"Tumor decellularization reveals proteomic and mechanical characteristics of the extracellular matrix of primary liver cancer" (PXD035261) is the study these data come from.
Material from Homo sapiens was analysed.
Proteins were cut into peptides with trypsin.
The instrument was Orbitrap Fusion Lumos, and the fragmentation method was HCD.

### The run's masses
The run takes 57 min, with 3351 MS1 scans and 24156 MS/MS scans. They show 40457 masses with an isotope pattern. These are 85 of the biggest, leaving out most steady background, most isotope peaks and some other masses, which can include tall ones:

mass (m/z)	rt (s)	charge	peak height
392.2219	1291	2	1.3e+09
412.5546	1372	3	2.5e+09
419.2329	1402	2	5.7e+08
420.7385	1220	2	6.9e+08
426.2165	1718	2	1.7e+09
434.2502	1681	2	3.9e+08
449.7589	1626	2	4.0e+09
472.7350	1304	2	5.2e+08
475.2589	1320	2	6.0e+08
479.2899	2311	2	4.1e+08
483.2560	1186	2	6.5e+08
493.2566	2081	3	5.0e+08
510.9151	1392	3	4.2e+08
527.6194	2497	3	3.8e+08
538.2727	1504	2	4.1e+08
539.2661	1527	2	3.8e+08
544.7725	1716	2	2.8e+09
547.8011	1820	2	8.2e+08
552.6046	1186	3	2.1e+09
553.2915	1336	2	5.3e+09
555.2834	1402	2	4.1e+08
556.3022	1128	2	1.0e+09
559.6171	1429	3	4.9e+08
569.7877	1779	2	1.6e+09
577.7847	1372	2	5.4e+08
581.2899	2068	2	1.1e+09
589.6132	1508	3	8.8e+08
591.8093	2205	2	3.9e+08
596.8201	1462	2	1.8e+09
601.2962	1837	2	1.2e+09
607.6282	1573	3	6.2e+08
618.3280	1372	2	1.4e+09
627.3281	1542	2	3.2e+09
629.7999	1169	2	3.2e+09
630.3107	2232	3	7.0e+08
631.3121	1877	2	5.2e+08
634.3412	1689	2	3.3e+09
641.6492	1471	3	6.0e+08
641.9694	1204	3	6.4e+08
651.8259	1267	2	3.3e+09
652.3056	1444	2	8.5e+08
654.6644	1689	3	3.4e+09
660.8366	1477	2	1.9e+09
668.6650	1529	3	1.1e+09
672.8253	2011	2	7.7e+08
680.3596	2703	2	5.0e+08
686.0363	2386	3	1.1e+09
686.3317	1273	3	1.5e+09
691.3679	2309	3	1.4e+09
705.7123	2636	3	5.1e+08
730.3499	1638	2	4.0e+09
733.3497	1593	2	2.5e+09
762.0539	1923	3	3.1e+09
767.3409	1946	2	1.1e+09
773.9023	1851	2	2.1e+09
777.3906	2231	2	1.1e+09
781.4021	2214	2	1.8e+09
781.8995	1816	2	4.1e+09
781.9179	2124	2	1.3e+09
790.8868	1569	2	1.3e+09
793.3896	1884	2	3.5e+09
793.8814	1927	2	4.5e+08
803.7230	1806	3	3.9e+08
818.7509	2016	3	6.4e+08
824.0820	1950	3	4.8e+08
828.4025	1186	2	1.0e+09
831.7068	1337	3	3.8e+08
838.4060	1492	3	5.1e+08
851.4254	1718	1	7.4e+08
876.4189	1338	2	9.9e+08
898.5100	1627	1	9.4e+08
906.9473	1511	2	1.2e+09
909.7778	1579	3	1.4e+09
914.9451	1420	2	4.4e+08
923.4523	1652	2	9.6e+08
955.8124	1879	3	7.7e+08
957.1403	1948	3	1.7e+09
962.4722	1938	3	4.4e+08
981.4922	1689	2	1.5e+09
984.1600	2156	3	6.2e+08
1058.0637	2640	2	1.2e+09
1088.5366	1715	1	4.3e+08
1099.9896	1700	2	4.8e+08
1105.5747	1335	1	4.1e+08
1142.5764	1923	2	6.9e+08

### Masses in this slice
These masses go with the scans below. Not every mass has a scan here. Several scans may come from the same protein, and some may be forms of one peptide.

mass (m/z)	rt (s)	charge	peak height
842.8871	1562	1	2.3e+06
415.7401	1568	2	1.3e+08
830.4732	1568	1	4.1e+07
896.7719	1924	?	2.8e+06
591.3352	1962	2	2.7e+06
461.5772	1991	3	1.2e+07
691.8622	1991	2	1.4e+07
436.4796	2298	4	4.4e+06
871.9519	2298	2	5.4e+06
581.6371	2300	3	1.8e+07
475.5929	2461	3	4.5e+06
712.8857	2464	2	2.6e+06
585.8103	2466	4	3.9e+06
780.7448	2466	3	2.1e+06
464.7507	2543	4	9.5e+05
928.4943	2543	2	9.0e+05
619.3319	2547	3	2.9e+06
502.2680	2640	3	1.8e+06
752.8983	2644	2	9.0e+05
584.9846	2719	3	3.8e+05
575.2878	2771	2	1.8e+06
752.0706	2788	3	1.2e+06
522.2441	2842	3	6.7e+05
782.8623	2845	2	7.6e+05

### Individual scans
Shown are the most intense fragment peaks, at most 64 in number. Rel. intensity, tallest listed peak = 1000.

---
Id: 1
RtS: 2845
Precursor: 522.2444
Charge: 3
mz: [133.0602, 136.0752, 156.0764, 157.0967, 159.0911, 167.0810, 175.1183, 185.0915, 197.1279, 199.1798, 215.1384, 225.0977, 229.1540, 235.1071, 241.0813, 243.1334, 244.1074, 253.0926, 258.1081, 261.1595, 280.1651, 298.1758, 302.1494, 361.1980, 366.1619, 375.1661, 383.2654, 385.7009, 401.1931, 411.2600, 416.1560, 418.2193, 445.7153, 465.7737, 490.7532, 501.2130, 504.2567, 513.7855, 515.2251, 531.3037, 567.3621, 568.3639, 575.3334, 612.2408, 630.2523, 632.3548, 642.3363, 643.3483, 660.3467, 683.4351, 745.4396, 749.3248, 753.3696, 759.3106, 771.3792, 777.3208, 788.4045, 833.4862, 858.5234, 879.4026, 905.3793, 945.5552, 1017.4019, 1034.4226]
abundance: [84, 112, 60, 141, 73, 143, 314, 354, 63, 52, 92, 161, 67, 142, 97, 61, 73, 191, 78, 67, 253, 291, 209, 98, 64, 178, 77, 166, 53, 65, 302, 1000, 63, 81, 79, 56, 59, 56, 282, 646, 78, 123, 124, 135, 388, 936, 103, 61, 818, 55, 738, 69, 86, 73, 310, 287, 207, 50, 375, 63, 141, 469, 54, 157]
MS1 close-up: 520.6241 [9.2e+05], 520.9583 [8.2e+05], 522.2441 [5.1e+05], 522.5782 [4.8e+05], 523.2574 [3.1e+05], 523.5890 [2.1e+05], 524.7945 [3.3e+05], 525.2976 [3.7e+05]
Assignments: 418.2193 [y3], 660.3467 [y5], 531.3037 [y4], 630.2523 [b5], 175.1183 [y1], 771.3792 [y6-NH3], 416.1560 [b3], 777.3208 [b6], 515.2251 [b4], 788.4045 [y6], 253.0926 [b2], 385.7009 [y6-H2O++], 225.0977 [a2], 1034.4226 [b8], 905.3793 [b7], 612.2408 [b5-H2O], 136.0752 [immonium Y], 642.3363 [y5-H2O], 361.1980 [y2], 215.1384 [internal-EL-CO], 258.1081 [internal-QE], 159.0911 [immonium W], 759.3106 [b6-H2O], 244.1074 [internal-GW], 749.3248 [a6], 243.1334 [internal-EL], 1017.4019 [b8-NH3], 401.1931 [y3-NH3]
First choice: DHYVDFQELGWR, 99%
Source protein: Inhibin beta E chain (INHBE, P58166)

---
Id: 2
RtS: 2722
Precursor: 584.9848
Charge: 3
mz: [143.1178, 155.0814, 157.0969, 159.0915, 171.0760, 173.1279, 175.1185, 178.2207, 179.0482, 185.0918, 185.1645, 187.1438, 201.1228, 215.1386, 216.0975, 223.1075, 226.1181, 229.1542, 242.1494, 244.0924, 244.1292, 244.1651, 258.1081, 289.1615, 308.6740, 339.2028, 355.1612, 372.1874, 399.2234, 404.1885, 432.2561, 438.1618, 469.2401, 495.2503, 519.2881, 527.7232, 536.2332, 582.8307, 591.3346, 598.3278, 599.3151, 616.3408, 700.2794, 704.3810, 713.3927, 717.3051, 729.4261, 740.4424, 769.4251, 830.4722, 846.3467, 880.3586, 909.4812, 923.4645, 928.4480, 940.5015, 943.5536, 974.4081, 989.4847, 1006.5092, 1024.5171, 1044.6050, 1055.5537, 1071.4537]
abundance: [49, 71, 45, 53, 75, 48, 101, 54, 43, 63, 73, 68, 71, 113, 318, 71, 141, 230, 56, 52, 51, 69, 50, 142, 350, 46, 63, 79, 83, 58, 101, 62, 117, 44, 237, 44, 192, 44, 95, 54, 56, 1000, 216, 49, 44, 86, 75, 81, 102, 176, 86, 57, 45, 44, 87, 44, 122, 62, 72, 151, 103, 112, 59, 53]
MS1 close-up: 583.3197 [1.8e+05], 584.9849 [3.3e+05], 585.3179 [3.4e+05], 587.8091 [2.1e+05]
Assignments: 616.3408 [y6], 308.6740 [y6++], 216.0975 [b2], 519.2881 [y5], 830.4722 [y8], 1006.5092 [b9-H2O], 943.5536 [y9], 215.1386 [internal-TL], 1044.6050 [y10], 1024.5171 [b9], 769.4251 [y14++], 432.2561 [y4], 175.1185 [y1], 591.3346 [y11++], 399.2234 [internal-TLPS], 729.4261 [y7], 187.1438 [internal-TL-CO], 185.0918 [internal-PS], 599.3151 [y6-NH3], 598.3278 [y6-H2O], 159.0915 [immonium W], 157.0969 [internal-PS-CO], 923.4645 [b8]
First choice: TNLGWHTLTLPSSGLR, 99%
Source protein: Inhibin beta E chain (INHBE, P58166)

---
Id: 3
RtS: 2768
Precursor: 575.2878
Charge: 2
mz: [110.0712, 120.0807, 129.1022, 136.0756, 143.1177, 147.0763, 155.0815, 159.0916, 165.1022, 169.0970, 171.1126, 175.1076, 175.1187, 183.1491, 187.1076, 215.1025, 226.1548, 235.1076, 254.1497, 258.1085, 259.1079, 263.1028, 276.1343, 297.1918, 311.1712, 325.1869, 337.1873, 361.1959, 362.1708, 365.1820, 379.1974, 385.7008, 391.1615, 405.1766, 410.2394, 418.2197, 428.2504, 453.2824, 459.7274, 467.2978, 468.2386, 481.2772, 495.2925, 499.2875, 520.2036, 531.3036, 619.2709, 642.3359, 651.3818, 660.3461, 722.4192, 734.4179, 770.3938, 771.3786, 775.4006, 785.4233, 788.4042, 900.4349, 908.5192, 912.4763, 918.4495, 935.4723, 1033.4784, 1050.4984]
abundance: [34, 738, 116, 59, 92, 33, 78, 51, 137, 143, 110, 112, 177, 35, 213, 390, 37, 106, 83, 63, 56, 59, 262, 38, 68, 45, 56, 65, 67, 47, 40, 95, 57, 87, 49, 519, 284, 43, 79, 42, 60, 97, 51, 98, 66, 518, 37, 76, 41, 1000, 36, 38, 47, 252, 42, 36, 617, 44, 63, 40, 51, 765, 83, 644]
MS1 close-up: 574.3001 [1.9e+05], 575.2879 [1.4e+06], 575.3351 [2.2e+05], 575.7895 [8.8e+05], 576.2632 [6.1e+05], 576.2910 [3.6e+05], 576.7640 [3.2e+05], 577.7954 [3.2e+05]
Relative to scan 1, this peptide measures about 415.15 Da lighter. Shared peaks include scan 1's y1, y2, y3, y4, y5 and y6. Moved by the same mass: that scan's b5 to 215.1025 (b2 here), b6 to 362.1708 (b3 here), b8 to 619.2709 (b5 here).
Assignments: 660.3461 [y5], 935.4723 [y7], 120.0807 [immonium F], 1050.4984 [y8], 788.4042 [y6], 418.2197 [y3], 531.3036 [y4], 215.1025 [b2], 276.1343 [internal-FQ], 187.1076 [a2], 175.1187 [y1], 171.1126 [internal-LG], 235.1076 [internal-DF-CO], 385.7008 [y6-H2O++], 143.1177 [internal-LG-CO], 405.1766 [internal-FQE], 1033.4784 [y8-NH3], 459.7274 [y7-NH3++], 642.3359 [y5-H2O], 362.1708 [b3], 520.2036 [internal-DFQE], 361.1959 [y2], 258.1085 [internal-QE], 468.2386 [y7++], 263.1028 [internal-DF], 391.1615 [internal-DFQ], 159.0916 [immonium W], 918.4495 [y7-NH3], 770.3938 [y6-H2O], 619.2709 [b5]
First choice: VDFQELGWR, 99%
Source protein: Inhibin beta E chain (INHBE, P58166)

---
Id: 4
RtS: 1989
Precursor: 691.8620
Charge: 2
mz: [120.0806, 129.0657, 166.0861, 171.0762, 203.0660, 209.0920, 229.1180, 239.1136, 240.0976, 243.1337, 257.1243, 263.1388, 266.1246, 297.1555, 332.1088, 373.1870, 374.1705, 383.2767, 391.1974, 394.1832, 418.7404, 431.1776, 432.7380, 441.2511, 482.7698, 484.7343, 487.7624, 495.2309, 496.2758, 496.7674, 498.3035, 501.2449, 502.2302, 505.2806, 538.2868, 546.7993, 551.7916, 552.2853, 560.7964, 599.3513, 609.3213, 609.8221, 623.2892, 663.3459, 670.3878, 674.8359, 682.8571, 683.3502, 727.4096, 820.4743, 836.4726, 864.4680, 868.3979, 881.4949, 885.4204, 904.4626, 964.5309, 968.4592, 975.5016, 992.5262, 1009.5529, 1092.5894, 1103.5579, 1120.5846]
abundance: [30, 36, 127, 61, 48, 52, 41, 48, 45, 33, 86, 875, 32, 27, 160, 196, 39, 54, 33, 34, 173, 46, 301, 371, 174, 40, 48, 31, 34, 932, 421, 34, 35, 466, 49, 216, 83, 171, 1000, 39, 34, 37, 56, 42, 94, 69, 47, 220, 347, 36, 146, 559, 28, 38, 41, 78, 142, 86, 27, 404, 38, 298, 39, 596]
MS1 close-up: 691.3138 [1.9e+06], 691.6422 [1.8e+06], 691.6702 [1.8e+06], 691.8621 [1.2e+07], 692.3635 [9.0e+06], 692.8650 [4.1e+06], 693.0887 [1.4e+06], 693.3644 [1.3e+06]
Assignments: 560.7964 [b10++], 496.7674 [b9++], 263.1388 [y2], 1120.5846 [b10], 864.4680 [b8], 498.3035 [b4], 992.5262 [b9], 727.4096 [b7], 432.7380 [b8++], 1092.5894 [a10], 683.3502 [p-NH3++], 373.1870 [y3-H2O], 552.2853 [b10-NH3++], 836.4726 [a8], 964.5309 [a9], 166.0861 [y1], 670.3878 [b6], 257.1243 [internal-QQ], 551.7916 [b10-H2O++], 383.2767 [b3], 487.7624 [b9-H2O++], 682.8571 [p-H2O++], 885.4204 [y8], 229.1180 [internal-LD], 599.3513 [b5], 374.1705 [y3-NH3], 1103.5579 [b10-NH3], 609.8221 [b11++ isotope], 129.0657 [internal-AG], 502.2302 [y4-NH3], 501.2449 [y4-H2O], 394.1832 [internal-HQQ], 609.3213 [b11++], 391.1974 [y3], 266.1246 [internal-HQ], 120.0806 [immonium F], 868.3979 [y8-NH3], 975.5016 [b9-NH3]
First choice: RLLDTAGHQQPF, 99%
Source protein: Inhibin beta E chain (INHBE, P58166)

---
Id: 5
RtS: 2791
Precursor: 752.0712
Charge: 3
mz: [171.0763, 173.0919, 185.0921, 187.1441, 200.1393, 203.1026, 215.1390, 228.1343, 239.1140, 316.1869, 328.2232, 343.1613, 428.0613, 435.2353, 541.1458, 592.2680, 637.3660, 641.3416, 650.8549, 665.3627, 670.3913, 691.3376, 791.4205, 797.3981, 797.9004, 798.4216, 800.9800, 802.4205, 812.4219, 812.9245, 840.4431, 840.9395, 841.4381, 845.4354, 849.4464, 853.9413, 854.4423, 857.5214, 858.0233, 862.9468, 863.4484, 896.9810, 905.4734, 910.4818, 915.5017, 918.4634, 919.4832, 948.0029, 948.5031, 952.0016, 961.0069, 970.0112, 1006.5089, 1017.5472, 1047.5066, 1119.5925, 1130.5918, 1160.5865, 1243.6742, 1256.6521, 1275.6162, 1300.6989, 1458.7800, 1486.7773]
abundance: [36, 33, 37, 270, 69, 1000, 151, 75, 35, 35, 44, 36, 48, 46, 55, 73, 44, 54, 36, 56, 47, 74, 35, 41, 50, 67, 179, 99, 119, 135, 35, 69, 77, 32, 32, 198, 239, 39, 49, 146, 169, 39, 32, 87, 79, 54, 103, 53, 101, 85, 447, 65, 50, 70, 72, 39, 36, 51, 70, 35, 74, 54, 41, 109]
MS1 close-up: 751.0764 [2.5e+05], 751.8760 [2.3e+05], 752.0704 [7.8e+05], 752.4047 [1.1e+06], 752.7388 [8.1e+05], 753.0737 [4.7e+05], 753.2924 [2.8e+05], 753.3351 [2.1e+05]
Assignments: 203.1026 [y2], 961.0069 [b17-H2O++], 187.1441 [a2], 854.4423 [b15-H2O++ isotope], 853.9413 [b15-H2O++], 863.4484 [b15++ isotope], 215.1390 [b2], 862.9468 [b15++], 812.9245 [b14++ isotope], 812.4219 [b14++], 1486.7773 [b13], 919.4832 [b16++], 802.4205 [b7], 910.4818 [b16-H2O++], 915.5017 [b8], 228.1343 [internal-NL], 1243.6742 [b11], 1017.5472 [b18-H2O++], 200.1393 [internal-NL-CO], 970.0112 [b17++], 665.3627 [b6], 1300.6989 [b12], 637.3660 [a6], 328.2232 [b3], 1458.7800 [a13], 185.0921 [y2-H2O], 650.8549 [b12++], 1130.5918 [b10], 316.1869 [y3], 239.1140 [internal-HT]
First choice: TLLAEHHITNLGWHTLTLPS, 99%
Source protein: Inhibin beta E chain (INHBE, P58166)

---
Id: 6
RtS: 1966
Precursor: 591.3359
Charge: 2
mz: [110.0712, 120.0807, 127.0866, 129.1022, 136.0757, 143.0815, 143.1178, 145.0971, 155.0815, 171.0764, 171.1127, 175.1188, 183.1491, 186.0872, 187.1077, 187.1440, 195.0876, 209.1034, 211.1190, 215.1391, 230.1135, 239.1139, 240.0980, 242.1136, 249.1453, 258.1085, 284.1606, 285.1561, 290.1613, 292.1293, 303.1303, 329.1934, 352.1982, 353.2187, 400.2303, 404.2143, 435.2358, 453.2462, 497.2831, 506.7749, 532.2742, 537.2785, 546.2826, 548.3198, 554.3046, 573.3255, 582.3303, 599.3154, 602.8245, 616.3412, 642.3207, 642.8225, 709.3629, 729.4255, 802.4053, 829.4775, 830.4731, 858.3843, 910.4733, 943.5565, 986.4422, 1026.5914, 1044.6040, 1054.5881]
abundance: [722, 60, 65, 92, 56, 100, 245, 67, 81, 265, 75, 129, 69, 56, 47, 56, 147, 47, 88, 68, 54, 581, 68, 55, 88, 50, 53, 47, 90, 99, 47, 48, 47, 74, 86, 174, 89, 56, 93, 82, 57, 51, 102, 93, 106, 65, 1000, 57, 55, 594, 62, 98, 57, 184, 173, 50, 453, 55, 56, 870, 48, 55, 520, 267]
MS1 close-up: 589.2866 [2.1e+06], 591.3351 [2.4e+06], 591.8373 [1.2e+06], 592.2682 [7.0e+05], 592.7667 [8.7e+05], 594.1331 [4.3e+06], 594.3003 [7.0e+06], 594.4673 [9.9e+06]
Relative to scan 2, this peptide measures about 571.28 Da lighter. Shared peaks include scan 2's y1, y6, y7, y8, y9 and y10. Moved by the same mass: scan 2's b8 to 352.1982 (b3 here), b9 to 453.2462 (b4 here).
Assignments: 582.3303 [p-H2O++], 943.5565 [y9], 110.0712 [immonium H], 616.3412 [y6], 239.1139 [b2], 1044.6040 [y10], 830.4731 [y8], 143.1178 [internal-GL-CO], 729.4255 [y7], 175.1188 [y1], 548.3198 [b5-H2O], 435.2358 [b4-H2O], 211.1190 [a2], 171.1127 [internal-GL], 215.1391 [internal-TL], 599.3154 [y6-NH3], 187.1440 [internal-TL-CO], 453.2462 [b4], 1026.5914 [y10-H2O], 352.1982 [b3]
First choice: HTLTLPSSGLR, 99%
Source protein: Inhibin beta E chain (INHBE, P58166)

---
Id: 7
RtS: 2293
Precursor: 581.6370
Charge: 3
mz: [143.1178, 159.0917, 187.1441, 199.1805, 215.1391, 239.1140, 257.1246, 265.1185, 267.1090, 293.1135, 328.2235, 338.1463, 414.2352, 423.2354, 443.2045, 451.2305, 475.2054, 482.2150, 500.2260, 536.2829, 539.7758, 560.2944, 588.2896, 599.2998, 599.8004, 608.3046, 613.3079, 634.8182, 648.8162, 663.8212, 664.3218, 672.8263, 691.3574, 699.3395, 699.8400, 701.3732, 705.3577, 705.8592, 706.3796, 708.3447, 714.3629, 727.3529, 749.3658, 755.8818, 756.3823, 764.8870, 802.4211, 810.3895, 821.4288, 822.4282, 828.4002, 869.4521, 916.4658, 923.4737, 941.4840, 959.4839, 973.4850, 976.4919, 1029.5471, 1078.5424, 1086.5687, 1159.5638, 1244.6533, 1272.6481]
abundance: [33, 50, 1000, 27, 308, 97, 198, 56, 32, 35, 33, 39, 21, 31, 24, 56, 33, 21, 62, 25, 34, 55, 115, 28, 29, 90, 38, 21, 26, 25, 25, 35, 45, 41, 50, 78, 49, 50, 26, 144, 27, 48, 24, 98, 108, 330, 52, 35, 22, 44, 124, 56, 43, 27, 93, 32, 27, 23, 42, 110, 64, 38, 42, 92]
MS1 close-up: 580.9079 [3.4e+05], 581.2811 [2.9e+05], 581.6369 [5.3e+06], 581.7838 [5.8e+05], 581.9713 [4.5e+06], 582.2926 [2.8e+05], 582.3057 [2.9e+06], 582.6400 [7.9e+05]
Compared with scan 5, this peptide measures about 511.30 Da lighter. The peaks in common include that scan's b2, b3 and b7.
Assignments: 187.1441 [a2], 764.8870 [y13++], 215.1391 [b2], 257.1246 [y2], 708.3447 [y12++], 828.4002 [y7], 1078.5424 [y9], 756.3823 [y13-H2O++ isotope], 755.8818 [y13-H2O++], 239.1140 [y2-H2O], 941.4840 [y8], 608.3046 [y10++], 500.2260 [y4], 451.2305 [internal-LAEH], 802.4211 [b7], 159.0917 [immonium W], 699.8400 [y12-H2O++ isotope], 727.3529 [y6], 699.3395 [y12-H2O++], 338.1463 [internal-AEH], 613.3079 [y5], 810.3895 [y7-H2O], 672.8263 [y11++], 539.7758 [y9++], 328.2235 [b3], 475.2054 [internal-AEHH], 267.1090 [internal-EH], 599.8004 [y10-H2O++ isotope], 599.2998 [y10-H2O++], 923.4737 [y8-H2O], 664.3218 [y11-H2O++ isotope], 663.8212 [y11-H2O++], 443.2045 [y3], 821.4288 [y14++], 482.2150 [y4-H2O]
First choice: TLLAEHHITNLGWHT, 99%
Source protein: Inhibin beta E chain (INHBE, P58166)

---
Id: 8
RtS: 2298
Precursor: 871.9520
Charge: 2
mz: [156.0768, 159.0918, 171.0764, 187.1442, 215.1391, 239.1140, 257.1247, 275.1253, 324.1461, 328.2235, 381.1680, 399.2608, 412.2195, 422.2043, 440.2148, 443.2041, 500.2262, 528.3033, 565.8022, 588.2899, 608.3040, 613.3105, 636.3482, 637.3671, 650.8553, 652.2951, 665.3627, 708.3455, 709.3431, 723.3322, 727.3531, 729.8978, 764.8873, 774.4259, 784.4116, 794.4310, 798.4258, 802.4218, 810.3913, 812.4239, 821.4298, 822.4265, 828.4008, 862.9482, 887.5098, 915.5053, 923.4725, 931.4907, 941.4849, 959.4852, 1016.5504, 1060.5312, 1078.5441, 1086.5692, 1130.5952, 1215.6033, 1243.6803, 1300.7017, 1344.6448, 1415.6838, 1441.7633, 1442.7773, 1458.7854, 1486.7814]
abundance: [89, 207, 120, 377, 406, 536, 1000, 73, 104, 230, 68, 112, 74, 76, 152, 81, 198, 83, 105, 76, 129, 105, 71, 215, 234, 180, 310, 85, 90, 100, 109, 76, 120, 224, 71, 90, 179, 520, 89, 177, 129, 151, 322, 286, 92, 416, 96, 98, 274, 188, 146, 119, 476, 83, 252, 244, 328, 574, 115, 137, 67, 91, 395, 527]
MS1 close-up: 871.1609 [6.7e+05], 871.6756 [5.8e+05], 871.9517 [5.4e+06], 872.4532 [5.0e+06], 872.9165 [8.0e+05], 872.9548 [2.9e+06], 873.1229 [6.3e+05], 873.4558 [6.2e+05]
The same neutral mass as scan 7, in a different charge state and at about the same time. Recurring here: that scan's y6, y7, y8, y9, y10++, y12++, y13++ and y14++.
Assignments: 257.1247 [y2], 1300.7017 [b12], 239.1140 [y2-H2O], 1486.7814 [b13], 802.4218 [b7], 1078.5441 [y9], 915.5053 [b8], 215.1391 [b2], 1458.7854 [a13], 187.1442 [a2], 1243.6803 [b11], 828.4008 [y7], 665.3627 [b6], 862.9482 [p-H2O++], 941.4849 [y8], 1130.5952 [b10], 1215.6033 [y10], 650.8553 [b12++], 328.2235 [b3], 774.4259 [a7], 637.3671 [a6], 159.0918 [immonium W], 500.2262 [y4], 812.4239 [b14++], 1016.5504 [b9], 1415.6838 [y12], 608.3040 [y10++], 821.4298 [y14++], 764.8873 [y13++], 1060.5312 [y9-H2O], 1344.6448 [y11], 399.2608 [b4], 727.3531 [y6], 565.8022 [b10++], 613.3105 [y5], 324.1461 [internal-WH], 923.4725 [y8-H2O], 887.5098 [a8], 709.3431 [y6-H2O], 810.3913 [y7-H2O], 708.3455 [y12++], 528.3033 [b5], 443.2041 [y3], 275.1253 [internal-HH], 784.4116 [b7-H2O], 381.1680 [internal-GWH]
First choice: TLLAEHHITNLGWHT, 99%
Source protein: Inhibin beta E chain (INHBE, P58166)

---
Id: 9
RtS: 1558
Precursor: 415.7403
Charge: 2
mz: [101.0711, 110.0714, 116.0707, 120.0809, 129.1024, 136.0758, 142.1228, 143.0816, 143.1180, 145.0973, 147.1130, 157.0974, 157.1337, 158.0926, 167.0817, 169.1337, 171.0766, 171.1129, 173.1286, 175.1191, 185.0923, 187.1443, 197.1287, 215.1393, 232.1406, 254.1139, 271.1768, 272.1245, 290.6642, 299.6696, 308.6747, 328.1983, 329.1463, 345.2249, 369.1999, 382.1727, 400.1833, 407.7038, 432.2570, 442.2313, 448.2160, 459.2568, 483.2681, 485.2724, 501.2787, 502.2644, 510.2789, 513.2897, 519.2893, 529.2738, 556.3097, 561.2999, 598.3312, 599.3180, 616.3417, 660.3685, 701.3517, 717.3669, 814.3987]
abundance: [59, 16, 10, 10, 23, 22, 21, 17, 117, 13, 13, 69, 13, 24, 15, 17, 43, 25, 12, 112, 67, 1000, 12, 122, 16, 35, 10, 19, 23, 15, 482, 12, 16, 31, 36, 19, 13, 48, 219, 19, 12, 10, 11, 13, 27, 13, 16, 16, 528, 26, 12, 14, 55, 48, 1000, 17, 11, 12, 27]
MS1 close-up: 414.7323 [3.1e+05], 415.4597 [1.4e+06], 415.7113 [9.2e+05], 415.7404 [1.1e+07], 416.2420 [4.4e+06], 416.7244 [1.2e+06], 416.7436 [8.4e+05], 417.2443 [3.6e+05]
Relative to scan 2, the neutral mass is about 922.47 Da lighter. Shared peaks include that scan's y1, y4, y5, y6 and y6++.
Assignments: 187.1443 [a2], 616.3417 [y6], 519.2893 [y5], 308.6747 [y6++], 432.2570 [y4], 215.1393 [b2], 143.1180 [internal-GL-CO], 175.1191 [y1], 157.0974 [internal-PS-CO], 185.0923 [internal-PS], 598.3312 [y6-H2O], 599.3180 [y6-NH3], 254.1139 [internal-PSS-H2O], 345.2249 [y3], 501.2787 [y5-H2O], 171.1129 [internal-GL], 158.0926 [y1-NH3], 272.1245 [internal-PSS], 442.2313 [internal-PSSGL], 329.1463 [internal-PSSG], 299.6696 [y6-H2O++], 167.0817 [internal-PS-H2O], 502.2644 [y5-NH3], 197.1287 [b2-H2O], 328.1983 [y3-NH3], 271.1768 [y2-NH3]
First choice: TLPSSGLR, 99%
Source protein: Inhibin beta E chain (INHBE, P58166)

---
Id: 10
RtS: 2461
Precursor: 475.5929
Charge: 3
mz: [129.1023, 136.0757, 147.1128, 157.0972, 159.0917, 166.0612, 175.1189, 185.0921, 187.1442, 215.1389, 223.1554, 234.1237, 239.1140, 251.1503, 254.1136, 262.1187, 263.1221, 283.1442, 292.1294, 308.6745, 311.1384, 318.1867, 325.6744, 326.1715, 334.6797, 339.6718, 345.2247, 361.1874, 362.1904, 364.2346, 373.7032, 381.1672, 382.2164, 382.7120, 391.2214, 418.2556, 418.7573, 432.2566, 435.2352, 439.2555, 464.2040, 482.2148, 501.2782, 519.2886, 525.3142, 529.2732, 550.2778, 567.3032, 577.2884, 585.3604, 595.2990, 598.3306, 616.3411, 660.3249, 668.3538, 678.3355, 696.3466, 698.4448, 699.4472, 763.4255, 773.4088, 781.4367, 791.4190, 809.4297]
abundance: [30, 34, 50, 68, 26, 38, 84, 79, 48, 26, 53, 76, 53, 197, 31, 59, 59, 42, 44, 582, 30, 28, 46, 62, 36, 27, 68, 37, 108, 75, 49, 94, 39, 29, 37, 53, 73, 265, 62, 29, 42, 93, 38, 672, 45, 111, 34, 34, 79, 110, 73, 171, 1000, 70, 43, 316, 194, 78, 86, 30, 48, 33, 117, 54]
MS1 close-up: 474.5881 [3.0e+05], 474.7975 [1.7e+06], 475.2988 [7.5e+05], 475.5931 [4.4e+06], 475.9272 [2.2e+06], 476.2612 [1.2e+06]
Compared with scan 6, this peptide measures about 243.10 Da heavier. The peaks in common include scan 6's y1 and y6. Shifted by that mass: scan 6's b2 to 482.2148 (b4 here), b3 to 595.2990 (b5 here), b4 to 696.3466 (b6 here).
Assignments: 616.3411 [y6], 519.2886 [y5], 308.6745 [y6++], 678.3355 [b6-H2O], 432.2566 [y4], 696.3466 [b6], 598.3306 [y6-H2O], 791.4190 [b7-H2O], 381.1672 [b3], 482.2148 [b4], 175.1189 [y1], 185.0921 [internal-PS], 577.2884 [b5-H2O], 595.2990 [b5], 157.0972 [internal-PS-CO], 345.2247 [y3], 809.4297 [b7], 239.1140 [internal-HT], 187.1442 [internal-TL-CO], 668.3538 [a6], 464.2040 [b4-H2O], 501.2782 [y5-H2O], 567.3032 [a5], 781.4367 [a7], 339.6718 [b6-H2O++], 215.1389 [internal-TL], 159.0917 [immonium W]
First choice: GWHTLTLPSSGLR, 99%
Source protein: Inhibin beta E chain (INHBE, P58166)

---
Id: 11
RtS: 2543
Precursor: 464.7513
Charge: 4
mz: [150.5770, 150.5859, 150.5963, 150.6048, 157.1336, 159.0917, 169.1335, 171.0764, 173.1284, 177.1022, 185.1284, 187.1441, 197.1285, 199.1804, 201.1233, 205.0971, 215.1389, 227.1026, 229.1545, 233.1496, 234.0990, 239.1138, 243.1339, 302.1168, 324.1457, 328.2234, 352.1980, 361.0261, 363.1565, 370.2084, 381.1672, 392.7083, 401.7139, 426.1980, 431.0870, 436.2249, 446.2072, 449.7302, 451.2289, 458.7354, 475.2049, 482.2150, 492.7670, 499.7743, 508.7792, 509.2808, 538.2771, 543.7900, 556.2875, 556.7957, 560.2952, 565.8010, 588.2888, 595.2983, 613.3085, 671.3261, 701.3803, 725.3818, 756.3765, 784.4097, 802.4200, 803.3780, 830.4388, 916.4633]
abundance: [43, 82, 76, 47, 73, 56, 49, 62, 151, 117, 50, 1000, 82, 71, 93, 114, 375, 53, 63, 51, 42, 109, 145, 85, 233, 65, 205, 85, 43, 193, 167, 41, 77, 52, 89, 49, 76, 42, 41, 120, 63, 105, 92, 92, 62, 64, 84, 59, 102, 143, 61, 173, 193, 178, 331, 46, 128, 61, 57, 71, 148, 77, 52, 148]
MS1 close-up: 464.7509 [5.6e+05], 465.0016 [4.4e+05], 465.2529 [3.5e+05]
Compared with scan 8, this peptide measures about 113.09 Da heavier. The peaks in common include scan 8's b2, b3, b7 and b10++. Moved by the same mass: scan 8's y2 to 370.2084 (y3 here), y3 to 556.2875 (y4 here), y4 to 613.3085 (y5 here).
Assignments: 187.1441 [a2], 215.1389 [b2], 613.3085 [y5], 324.1457 [internal-WH], 352.1980 [y3-H2O], 370.2084 [y3], 595.2983 [y5-H2O], 565.8010 [b10++], 381.1672 [internal-GWH], 802.4200 [b7], 556.7957 [b10-H2O++], 239.1138 [internal-HT], 482.2150 [internal-GWHT], 556.2875 [y4], 499.7743 [b9-H2O++], 538.2771 [y4-H2O], 197.1285 [b2-H2O], 401.7139 [b7++], 157.1336 [internal-LA-CO], 784.4097 [b7-H2O], 328.2234 [b3], 509.2808 [b9++ isotope], 475.2049 [internal-AEHH], 508.7792 [b9++], 756.3765 [y13-NH3++], 159.0917 [immonium W], 233.1496 [y2], 185.1284 [internal-LA], 392.7083 [b7-H2O++], 451.2289 [internal-LAEH]
First choice: TLLAEHHITNLGWHTL, 99%
Source protein: Inhibin beta E chain (INHBE, P58166)

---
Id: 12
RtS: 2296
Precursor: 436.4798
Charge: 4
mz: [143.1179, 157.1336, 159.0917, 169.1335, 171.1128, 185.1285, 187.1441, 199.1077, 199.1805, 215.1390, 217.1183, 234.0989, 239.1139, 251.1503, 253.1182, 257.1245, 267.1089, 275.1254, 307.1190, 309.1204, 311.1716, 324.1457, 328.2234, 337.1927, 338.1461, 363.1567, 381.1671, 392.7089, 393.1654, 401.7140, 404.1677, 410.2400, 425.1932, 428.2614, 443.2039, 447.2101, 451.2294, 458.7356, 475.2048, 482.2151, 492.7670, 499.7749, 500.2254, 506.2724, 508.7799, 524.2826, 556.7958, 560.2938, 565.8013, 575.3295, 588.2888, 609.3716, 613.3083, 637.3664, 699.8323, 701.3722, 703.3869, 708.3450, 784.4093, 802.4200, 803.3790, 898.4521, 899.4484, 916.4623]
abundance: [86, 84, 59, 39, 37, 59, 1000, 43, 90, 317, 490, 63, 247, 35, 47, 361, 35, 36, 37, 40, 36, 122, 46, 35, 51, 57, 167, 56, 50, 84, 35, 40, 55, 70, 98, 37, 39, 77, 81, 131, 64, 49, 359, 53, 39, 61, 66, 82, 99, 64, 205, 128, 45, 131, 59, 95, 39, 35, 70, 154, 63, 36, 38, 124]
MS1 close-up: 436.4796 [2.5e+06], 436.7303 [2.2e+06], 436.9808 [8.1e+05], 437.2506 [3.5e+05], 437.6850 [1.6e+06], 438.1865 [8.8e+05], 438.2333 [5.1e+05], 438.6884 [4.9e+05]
The same neutral mass as scan 8, at another charge and at about the same time. Recurring here: that scan's b3, b7, b10++, y2, y3, y4, y5 and y12++.
Assignments: 187.1441 [a2], 257.1245 [y2], 500.2254 [y4], 215.1390 [b2], 239.1139 [y2-H2O], 381.1671 [internal-GWH], 802.4200 [b7], 482.2151 [y4-H2O], 324.1457 [internal-WH], 565.8013 [b10++], 443.2039 [y3], 143.1179 [internal-LG-CO], 401.7140 [b7++], 157.1336 [internal-LA-CO], 475.2048 [internal-AEHH], 784.4093 [b7-H2O], 556.7958 [b10-H2O++], 185.1285 [internal-LA], 699.8323 [y12-NH3++], 159.0917 [immonium W], 392.7089 [b7-H2O++], 425.1932 [y3-H2O], 338.1461 [internal-AEH], 499.7749 [b9-H2O++], 328.2234 [b3], 613.3083 [y5], 508.7799 [b9++], 451.2294 [internal-LAEH], 171.1128 [internal-LG], 275.1254 [internal-HH], 251.1503 [internal-HI], 404.1677 [internal-EHH], 267.1089 [internal-EH], 708.3450 [y12++]
First choice: TLLAEHHITNLGWHT, 99%
Source protein: Inhibin beta E chain (INHBE, P58166)

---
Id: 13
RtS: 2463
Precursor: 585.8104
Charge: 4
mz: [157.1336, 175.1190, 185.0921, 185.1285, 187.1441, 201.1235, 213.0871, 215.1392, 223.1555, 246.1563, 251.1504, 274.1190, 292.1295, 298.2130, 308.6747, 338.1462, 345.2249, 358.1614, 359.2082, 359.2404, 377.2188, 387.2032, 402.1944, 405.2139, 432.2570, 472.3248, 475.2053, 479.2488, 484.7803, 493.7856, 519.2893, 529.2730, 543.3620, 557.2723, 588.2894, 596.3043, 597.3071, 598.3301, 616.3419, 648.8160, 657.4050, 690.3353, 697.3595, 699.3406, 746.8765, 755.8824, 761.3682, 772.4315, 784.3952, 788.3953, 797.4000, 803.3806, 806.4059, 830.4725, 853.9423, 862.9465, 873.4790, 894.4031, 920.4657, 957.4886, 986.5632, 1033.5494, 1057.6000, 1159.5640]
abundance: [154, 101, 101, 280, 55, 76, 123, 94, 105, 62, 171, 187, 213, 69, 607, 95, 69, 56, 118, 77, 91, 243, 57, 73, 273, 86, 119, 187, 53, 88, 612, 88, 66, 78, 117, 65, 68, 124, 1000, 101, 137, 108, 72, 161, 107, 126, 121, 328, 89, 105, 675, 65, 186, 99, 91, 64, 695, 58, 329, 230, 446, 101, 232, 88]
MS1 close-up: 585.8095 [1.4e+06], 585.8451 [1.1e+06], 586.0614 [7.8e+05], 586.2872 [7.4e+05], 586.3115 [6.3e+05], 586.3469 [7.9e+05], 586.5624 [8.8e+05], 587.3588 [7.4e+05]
Against scan 2, the neutral mass is about 587.28 Da heavier. The peaks in common include that scan's y1, y4, y5, y6, y6++ and y8. Moved by the same mass: that scan's b2 to 803.3806 (b7 here).
Assignments: 616.3419 [y6], 797.4000 [b14-H2O++], 519.2893 [y5], 308.6747 [y6++], 432.2570 [y4], 806.4059 [b14++], 251.1504 [internal-HI], 699.3406 [b12++], 755.8824 [b13++], 598.3301 [y6-H2O], 475.2053 [b4], 588.2894 [b5], 690.3353 [b12-H2O++], 746.8765 [b13-H2O++], 223.1555 [internal-HI-CO], 648.8160 [b11++], 175.1190 [y1], 185.0921 [internal-PS], 830.4725 [y8], 338.1462 [b3], 215.1392 [internal-IT], 853.9423 [b15-H2O++], 1159.5640 [b10], 345.2249 [y3], 803.3806 [b7], 862.9465 [b15++], 402.1944 [b7++], 187.1441 [internal-IT-CO]
First choice: AEHHITNLGWHTLTLPSSGLR, 99%
Source protein: Inhibin beta E chain (INHBE, P58166)

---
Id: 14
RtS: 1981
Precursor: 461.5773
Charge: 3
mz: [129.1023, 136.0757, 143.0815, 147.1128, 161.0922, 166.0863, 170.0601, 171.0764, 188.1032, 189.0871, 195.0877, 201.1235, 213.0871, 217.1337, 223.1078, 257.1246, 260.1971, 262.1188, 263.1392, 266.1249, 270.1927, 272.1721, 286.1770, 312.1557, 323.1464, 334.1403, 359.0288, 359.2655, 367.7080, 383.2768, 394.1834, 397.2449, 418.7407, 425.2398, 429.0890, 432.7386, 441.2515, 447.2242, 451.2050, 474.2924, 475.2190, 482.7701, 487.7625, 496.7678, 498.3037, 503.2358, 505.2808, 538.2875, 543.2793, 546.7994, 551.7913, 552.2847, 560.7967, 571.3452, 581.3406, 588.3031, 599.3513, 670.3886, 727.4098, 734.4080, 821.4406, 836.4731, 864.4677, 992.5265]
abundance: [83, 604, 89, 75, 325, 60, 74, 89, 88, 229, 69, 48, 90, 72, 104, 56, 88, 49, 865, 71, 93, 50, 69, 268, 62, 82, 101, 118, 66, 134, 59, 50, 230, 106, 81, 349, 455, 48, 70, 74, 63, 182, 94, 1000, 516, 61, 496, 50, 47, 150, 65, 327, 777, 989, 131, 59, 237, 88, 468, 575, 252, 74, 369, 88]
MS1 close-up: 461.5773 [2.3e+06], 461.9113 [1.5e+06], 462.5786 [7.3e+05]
Same neutral mass as scan 4, at another charge and at about the same time. Recurring here: scan 4's b7, b8, b8++, b9, b9++, b10++, y1 and y2.
Assignments: 496.7678 [b9++], 263.1392 [y2], 560.7967 [b10++], 498.3037 [b4], 727.4098 [b7], 864.4677 [b8], 432.7386 [b8++], 552.2847 [b10-NH3++], 599.3513 [b5], 383.2768 [b3], 581.3406 [b5-H2O], 487.7625 [b9-H2O++], 270.1927 [b2], 992.5265 [b9], 670.3886 [b6], 836.4731 [a8], 266.1249 [internal-HQ], 451.2050 [internal-GHQQ], 195.0877 [internal-GH], 551.7913 [b10-H2O++], 323.1464 [internal-GHQ], 166.0863 [y1], 394.1834 [internal-HQQ], 257.1246 [internal-QQ]
First choice: RLLDTAGHQQPF, 99%
Source protein: Inhibin beta E chain (INHBE, P58166)

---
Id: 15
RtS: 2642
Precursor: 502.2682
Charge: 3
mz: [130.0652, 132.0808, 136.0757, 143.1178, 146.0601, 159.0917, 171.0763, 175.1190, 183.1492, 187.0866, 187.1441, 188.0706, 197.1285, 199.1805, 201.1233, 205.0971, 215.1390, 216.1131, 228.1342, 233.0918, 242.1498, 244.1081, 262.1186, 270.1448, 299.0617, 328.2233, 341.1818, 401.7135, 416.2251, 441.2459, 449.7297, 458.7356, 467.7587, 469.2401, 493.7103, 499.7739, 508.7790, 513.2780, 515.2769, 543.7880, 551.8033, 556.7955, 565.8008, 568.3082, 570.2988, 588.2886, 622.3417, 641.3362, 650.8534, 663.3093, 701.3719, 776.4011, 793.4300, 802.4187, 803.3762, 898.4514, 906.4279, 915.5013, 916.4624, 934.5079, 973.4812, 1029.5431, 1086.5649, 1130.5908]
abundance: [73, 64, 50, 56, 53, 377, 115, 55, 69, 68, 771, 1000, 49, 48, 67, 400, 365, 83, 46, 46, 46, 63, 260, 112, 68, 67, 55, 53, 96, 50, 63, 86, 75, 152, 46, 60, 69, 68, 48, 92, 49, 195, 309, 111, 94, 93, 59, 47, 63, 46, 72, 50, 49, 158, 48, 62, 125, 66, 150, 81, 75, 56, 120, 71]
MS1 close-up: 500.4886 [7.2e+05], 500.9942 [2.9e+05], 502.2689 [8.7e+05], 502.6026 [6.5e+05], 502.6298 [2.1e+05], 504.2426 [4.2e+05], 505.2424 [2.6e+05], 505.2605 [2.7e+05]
Against scan 7, this peptide measures about 238.11 Da lighter. The peaks in common include that scan's b2, b3 and b7. Shifted by that mass: that scan's y3 to 205.0971 (y1 here), y4 to 262.1186 (y2 here).
Assignments: 187.1441 [a2], 205.0971 [y1], 159.0917 [immonium W], 215.1390 [b2], 565.8008 [b10++], 262.1186 [y2], 556.7955 [b10-H2O++], 802.4187 [b7], 1130.5908 [b10], 508.7790 [b9++], 187.0866 [y1-H2O], 328.2233 [b3], 915.5013 [b8], 650.8534 [b12++], 244.1081 [y2-H2O], 499.7739 [b9-H2O++], 622.3417 [b11++], 401.7135 [b7++], 197.1285 [b2-H2O], 228.1342 [internal-NL]
First choice: TLLAEHHITNLGW, 99%
Source protein: Inhibin beta E chain (INHBE, P58166)

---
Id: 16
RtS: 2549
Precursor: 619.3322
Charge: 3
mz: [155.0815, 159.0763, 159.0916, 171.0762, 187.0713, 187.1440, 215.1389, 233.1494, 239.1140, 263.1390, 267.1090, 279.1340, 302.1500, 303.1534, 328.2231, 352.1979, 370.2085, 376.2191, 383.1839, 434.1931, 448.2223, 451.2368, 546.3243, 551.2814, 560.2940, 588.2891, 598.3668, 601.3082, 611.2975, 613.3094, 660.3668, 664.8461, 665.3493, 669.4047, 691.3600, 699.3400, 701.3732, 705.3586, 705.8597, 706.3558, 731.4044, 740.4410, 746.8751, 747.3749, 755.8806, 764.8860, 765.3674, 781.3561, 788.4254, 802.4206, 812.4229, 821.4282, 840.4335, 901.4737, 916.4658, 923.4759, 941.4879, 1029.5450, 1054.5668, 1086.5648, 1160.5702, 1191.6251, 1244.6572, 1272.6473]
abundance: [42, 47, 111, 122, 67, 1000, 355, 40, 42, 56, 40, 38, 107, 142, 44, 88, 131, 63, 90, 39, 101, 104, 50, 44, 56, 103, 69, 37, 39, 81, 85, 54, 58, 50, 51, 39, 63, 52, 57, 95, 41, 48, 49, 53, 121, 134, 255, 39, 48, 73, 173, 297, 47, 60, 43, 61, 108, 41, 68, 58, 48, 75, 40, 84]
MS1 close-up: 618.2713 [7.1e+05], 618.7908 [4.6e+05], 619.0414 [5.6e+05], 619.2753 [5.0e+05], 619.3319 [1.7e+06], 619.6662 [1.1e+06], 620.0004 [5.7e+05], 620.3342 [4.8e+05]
The same neutral mass as scan 11, in a different charge state and at about the same time. The peaks in common include that scan's b2, b3, b7, y2, y3 and y5.
Assignments: 187.1440 [a2], 215.1389 [b2], 821.4282 [y14++], 812.4229 [b14++], 764.8860 [y13++], 370.2085 [y3], 755.8806 [y13-H2O++], 159.0916 [immonium W], 941.4879 [y8], 352.1979 [y3-H2O], 613.3094 [y5], 1191.6251 [y10], 802.4206 [b7], 1054.5668 [y9], 923.4759 [y8-H2O], 665.3493 [y11++ isotope], 664.8461 [y11++], 840.4335 [y7], 328.2231 [b3], 239.1140 [internal-HT], 233.1494 [y2], 267.1090 [internal-EH]
First choice: TLLAEHHITNLGWHTL, 99%
Source protein: Inhibin beta E chain (INHBE, P58166)

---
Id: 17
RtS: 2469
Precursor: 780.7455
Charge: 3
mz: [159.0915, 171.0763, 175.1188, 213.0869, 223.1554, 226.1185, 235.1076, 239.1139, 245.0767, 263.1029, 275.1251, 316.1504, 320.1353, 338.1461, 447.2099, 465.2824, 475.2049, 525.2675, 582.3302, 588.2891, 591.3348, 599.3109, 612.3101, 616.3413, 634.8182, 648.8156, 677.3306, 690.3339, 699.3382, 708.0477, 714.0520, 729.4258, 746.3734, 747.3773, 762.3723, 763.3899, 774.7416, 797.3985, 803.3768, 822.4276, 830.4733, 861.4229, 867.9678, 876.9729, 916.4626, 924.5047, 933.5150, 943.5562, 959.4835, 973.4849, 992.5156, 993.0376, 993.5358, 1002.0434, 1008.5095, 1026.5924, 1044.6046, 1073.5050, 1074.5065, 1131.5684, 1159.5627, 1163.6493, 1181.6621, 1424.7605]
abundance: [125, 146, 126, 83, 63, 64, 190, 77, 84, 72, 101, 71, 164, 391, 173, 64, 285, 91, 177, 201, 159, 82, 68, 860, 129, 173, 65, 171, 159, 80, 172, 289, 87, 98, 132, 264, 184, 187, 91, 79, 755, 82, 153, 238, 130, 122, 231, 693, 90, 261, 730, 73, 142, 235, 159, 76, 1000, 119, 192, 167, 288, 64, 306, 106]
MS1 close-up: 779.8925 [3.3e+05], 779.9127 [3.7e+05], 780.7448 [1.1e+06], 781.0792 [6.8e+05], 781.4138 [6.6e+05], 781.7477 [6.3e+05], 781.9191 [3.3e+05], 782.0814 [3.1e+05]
The same neutral mass as scan 13, in a different charge state and at about the same time. Shared peaks include that scan's b5, b7, b10, b11++, b12++, y1, y6 and y8.
Assignments: 1044.6046 [y10], 616.3413 [y6], 830.4733 [y8], 943.5562 [y9], 338.1461 [b3], 1181.6621 [y11], 729.4258 [y7], 1159.5627 [b10], 475.2049 [b4], 973.4849 [b9], 876.9729 [y16++], 1002.0434 [y18++], 933.5150 [y17++], 588.2891 [b5], 797.3985 [b14-H2O++], 774.7416 [p-H2O+++], 582.3302 [y11-H2O++], 648.8156 [b11++], 447.2099 [a4], 714.0520 [y19+++], 690.3339 [b12-H2O++], 1131.5684 [a10], 320.1353 [b3-H2O], 699.3382 [b12++], 591.3348 [y11++], 867.9678 [y16-H2O++], 993.5358 [y18-NH3++], 916.4626 [b8], 175.1188 [y1], 159.0915 [immonium W], 924.5047 [y17-H2O++], 1424.7605 [y13], 275.1251 [internal-HH], 803.3768 [b7], 599.3109 [y6-NH3], 239.1139 [internal-HT], 1026.5924 [y10-H2O], 993.0376 [y18-H2O++], 1163.6493 [y11-H2O]
First choice: AEHHITNLGWHTLTLPSSGLR, 99%
Source protein: Inhibin beta E chain (INHBE, P58166)

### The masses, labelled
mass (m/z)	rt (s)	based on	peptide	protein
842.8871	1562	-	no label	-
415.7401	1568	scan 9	TLPSSGLR	INHBE
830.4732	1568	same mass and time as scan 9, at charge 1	TLPSSGLR	INHBE
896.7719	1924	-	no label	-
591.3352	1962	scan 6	HTLTLPSSGLR	INHBE
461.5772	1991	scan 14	RLLDTAGHQQPF	INHBE
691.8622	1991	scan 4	RLLDTAGHQQPF	INHBE
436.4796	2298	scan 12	TLLAEHHITNLGWHT	INHBE
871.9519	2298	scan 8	TLLAEHHITNLGWHT	INHBE
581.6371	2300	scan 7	TLLAEHHITNLGWHT	INHBE
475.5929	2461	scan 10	GWHTLTLPSSGLR	INHBE
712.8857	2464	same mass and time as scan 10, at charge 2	GWHTLTLPSSGLR	INHBE
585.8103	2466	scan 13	AEHHITNLGWHTLTLPSSGLR	INHBE
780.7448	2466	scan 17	AEHHITNLGWHTLTLPSSGLR	INHBE
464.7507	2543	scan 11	TLLAEHHITNLGWHTL	INHBE
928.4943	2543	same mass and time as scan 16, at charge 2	TLLAEHHITNLGWHTL	INHBE
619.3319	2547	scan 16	TLLAEHHITNLGWHTL	INHBE
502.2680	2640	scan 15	TLLAEHHITNLGW	INHBE
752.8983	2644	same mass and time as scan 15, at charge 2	TLLAEHHITNLGW	INHBE
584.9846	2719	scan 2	TNLGWHTLTLPSSGLR	INHBE
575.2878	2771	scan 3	VDFQELGWR	INHBE
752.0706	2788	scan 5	TLLAEHHITNLGWHTLTLPS	INHBE
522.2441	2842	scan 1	DHYVDFQELGWR	INHBE
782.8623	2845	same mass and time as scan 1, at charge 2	DHYVDFQELGWR	INHBE

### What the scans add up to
- Scans 1, 2, 3, 4, 5, 6, 7, 8, 9, 10, 11, 12, 13, 14, 15, 16 and 17: 12 peptides of Inhibin beta E chain (INHBE, P58166). These scans cover residues 156-179, 207-218 and 251-262 of its 350 residues.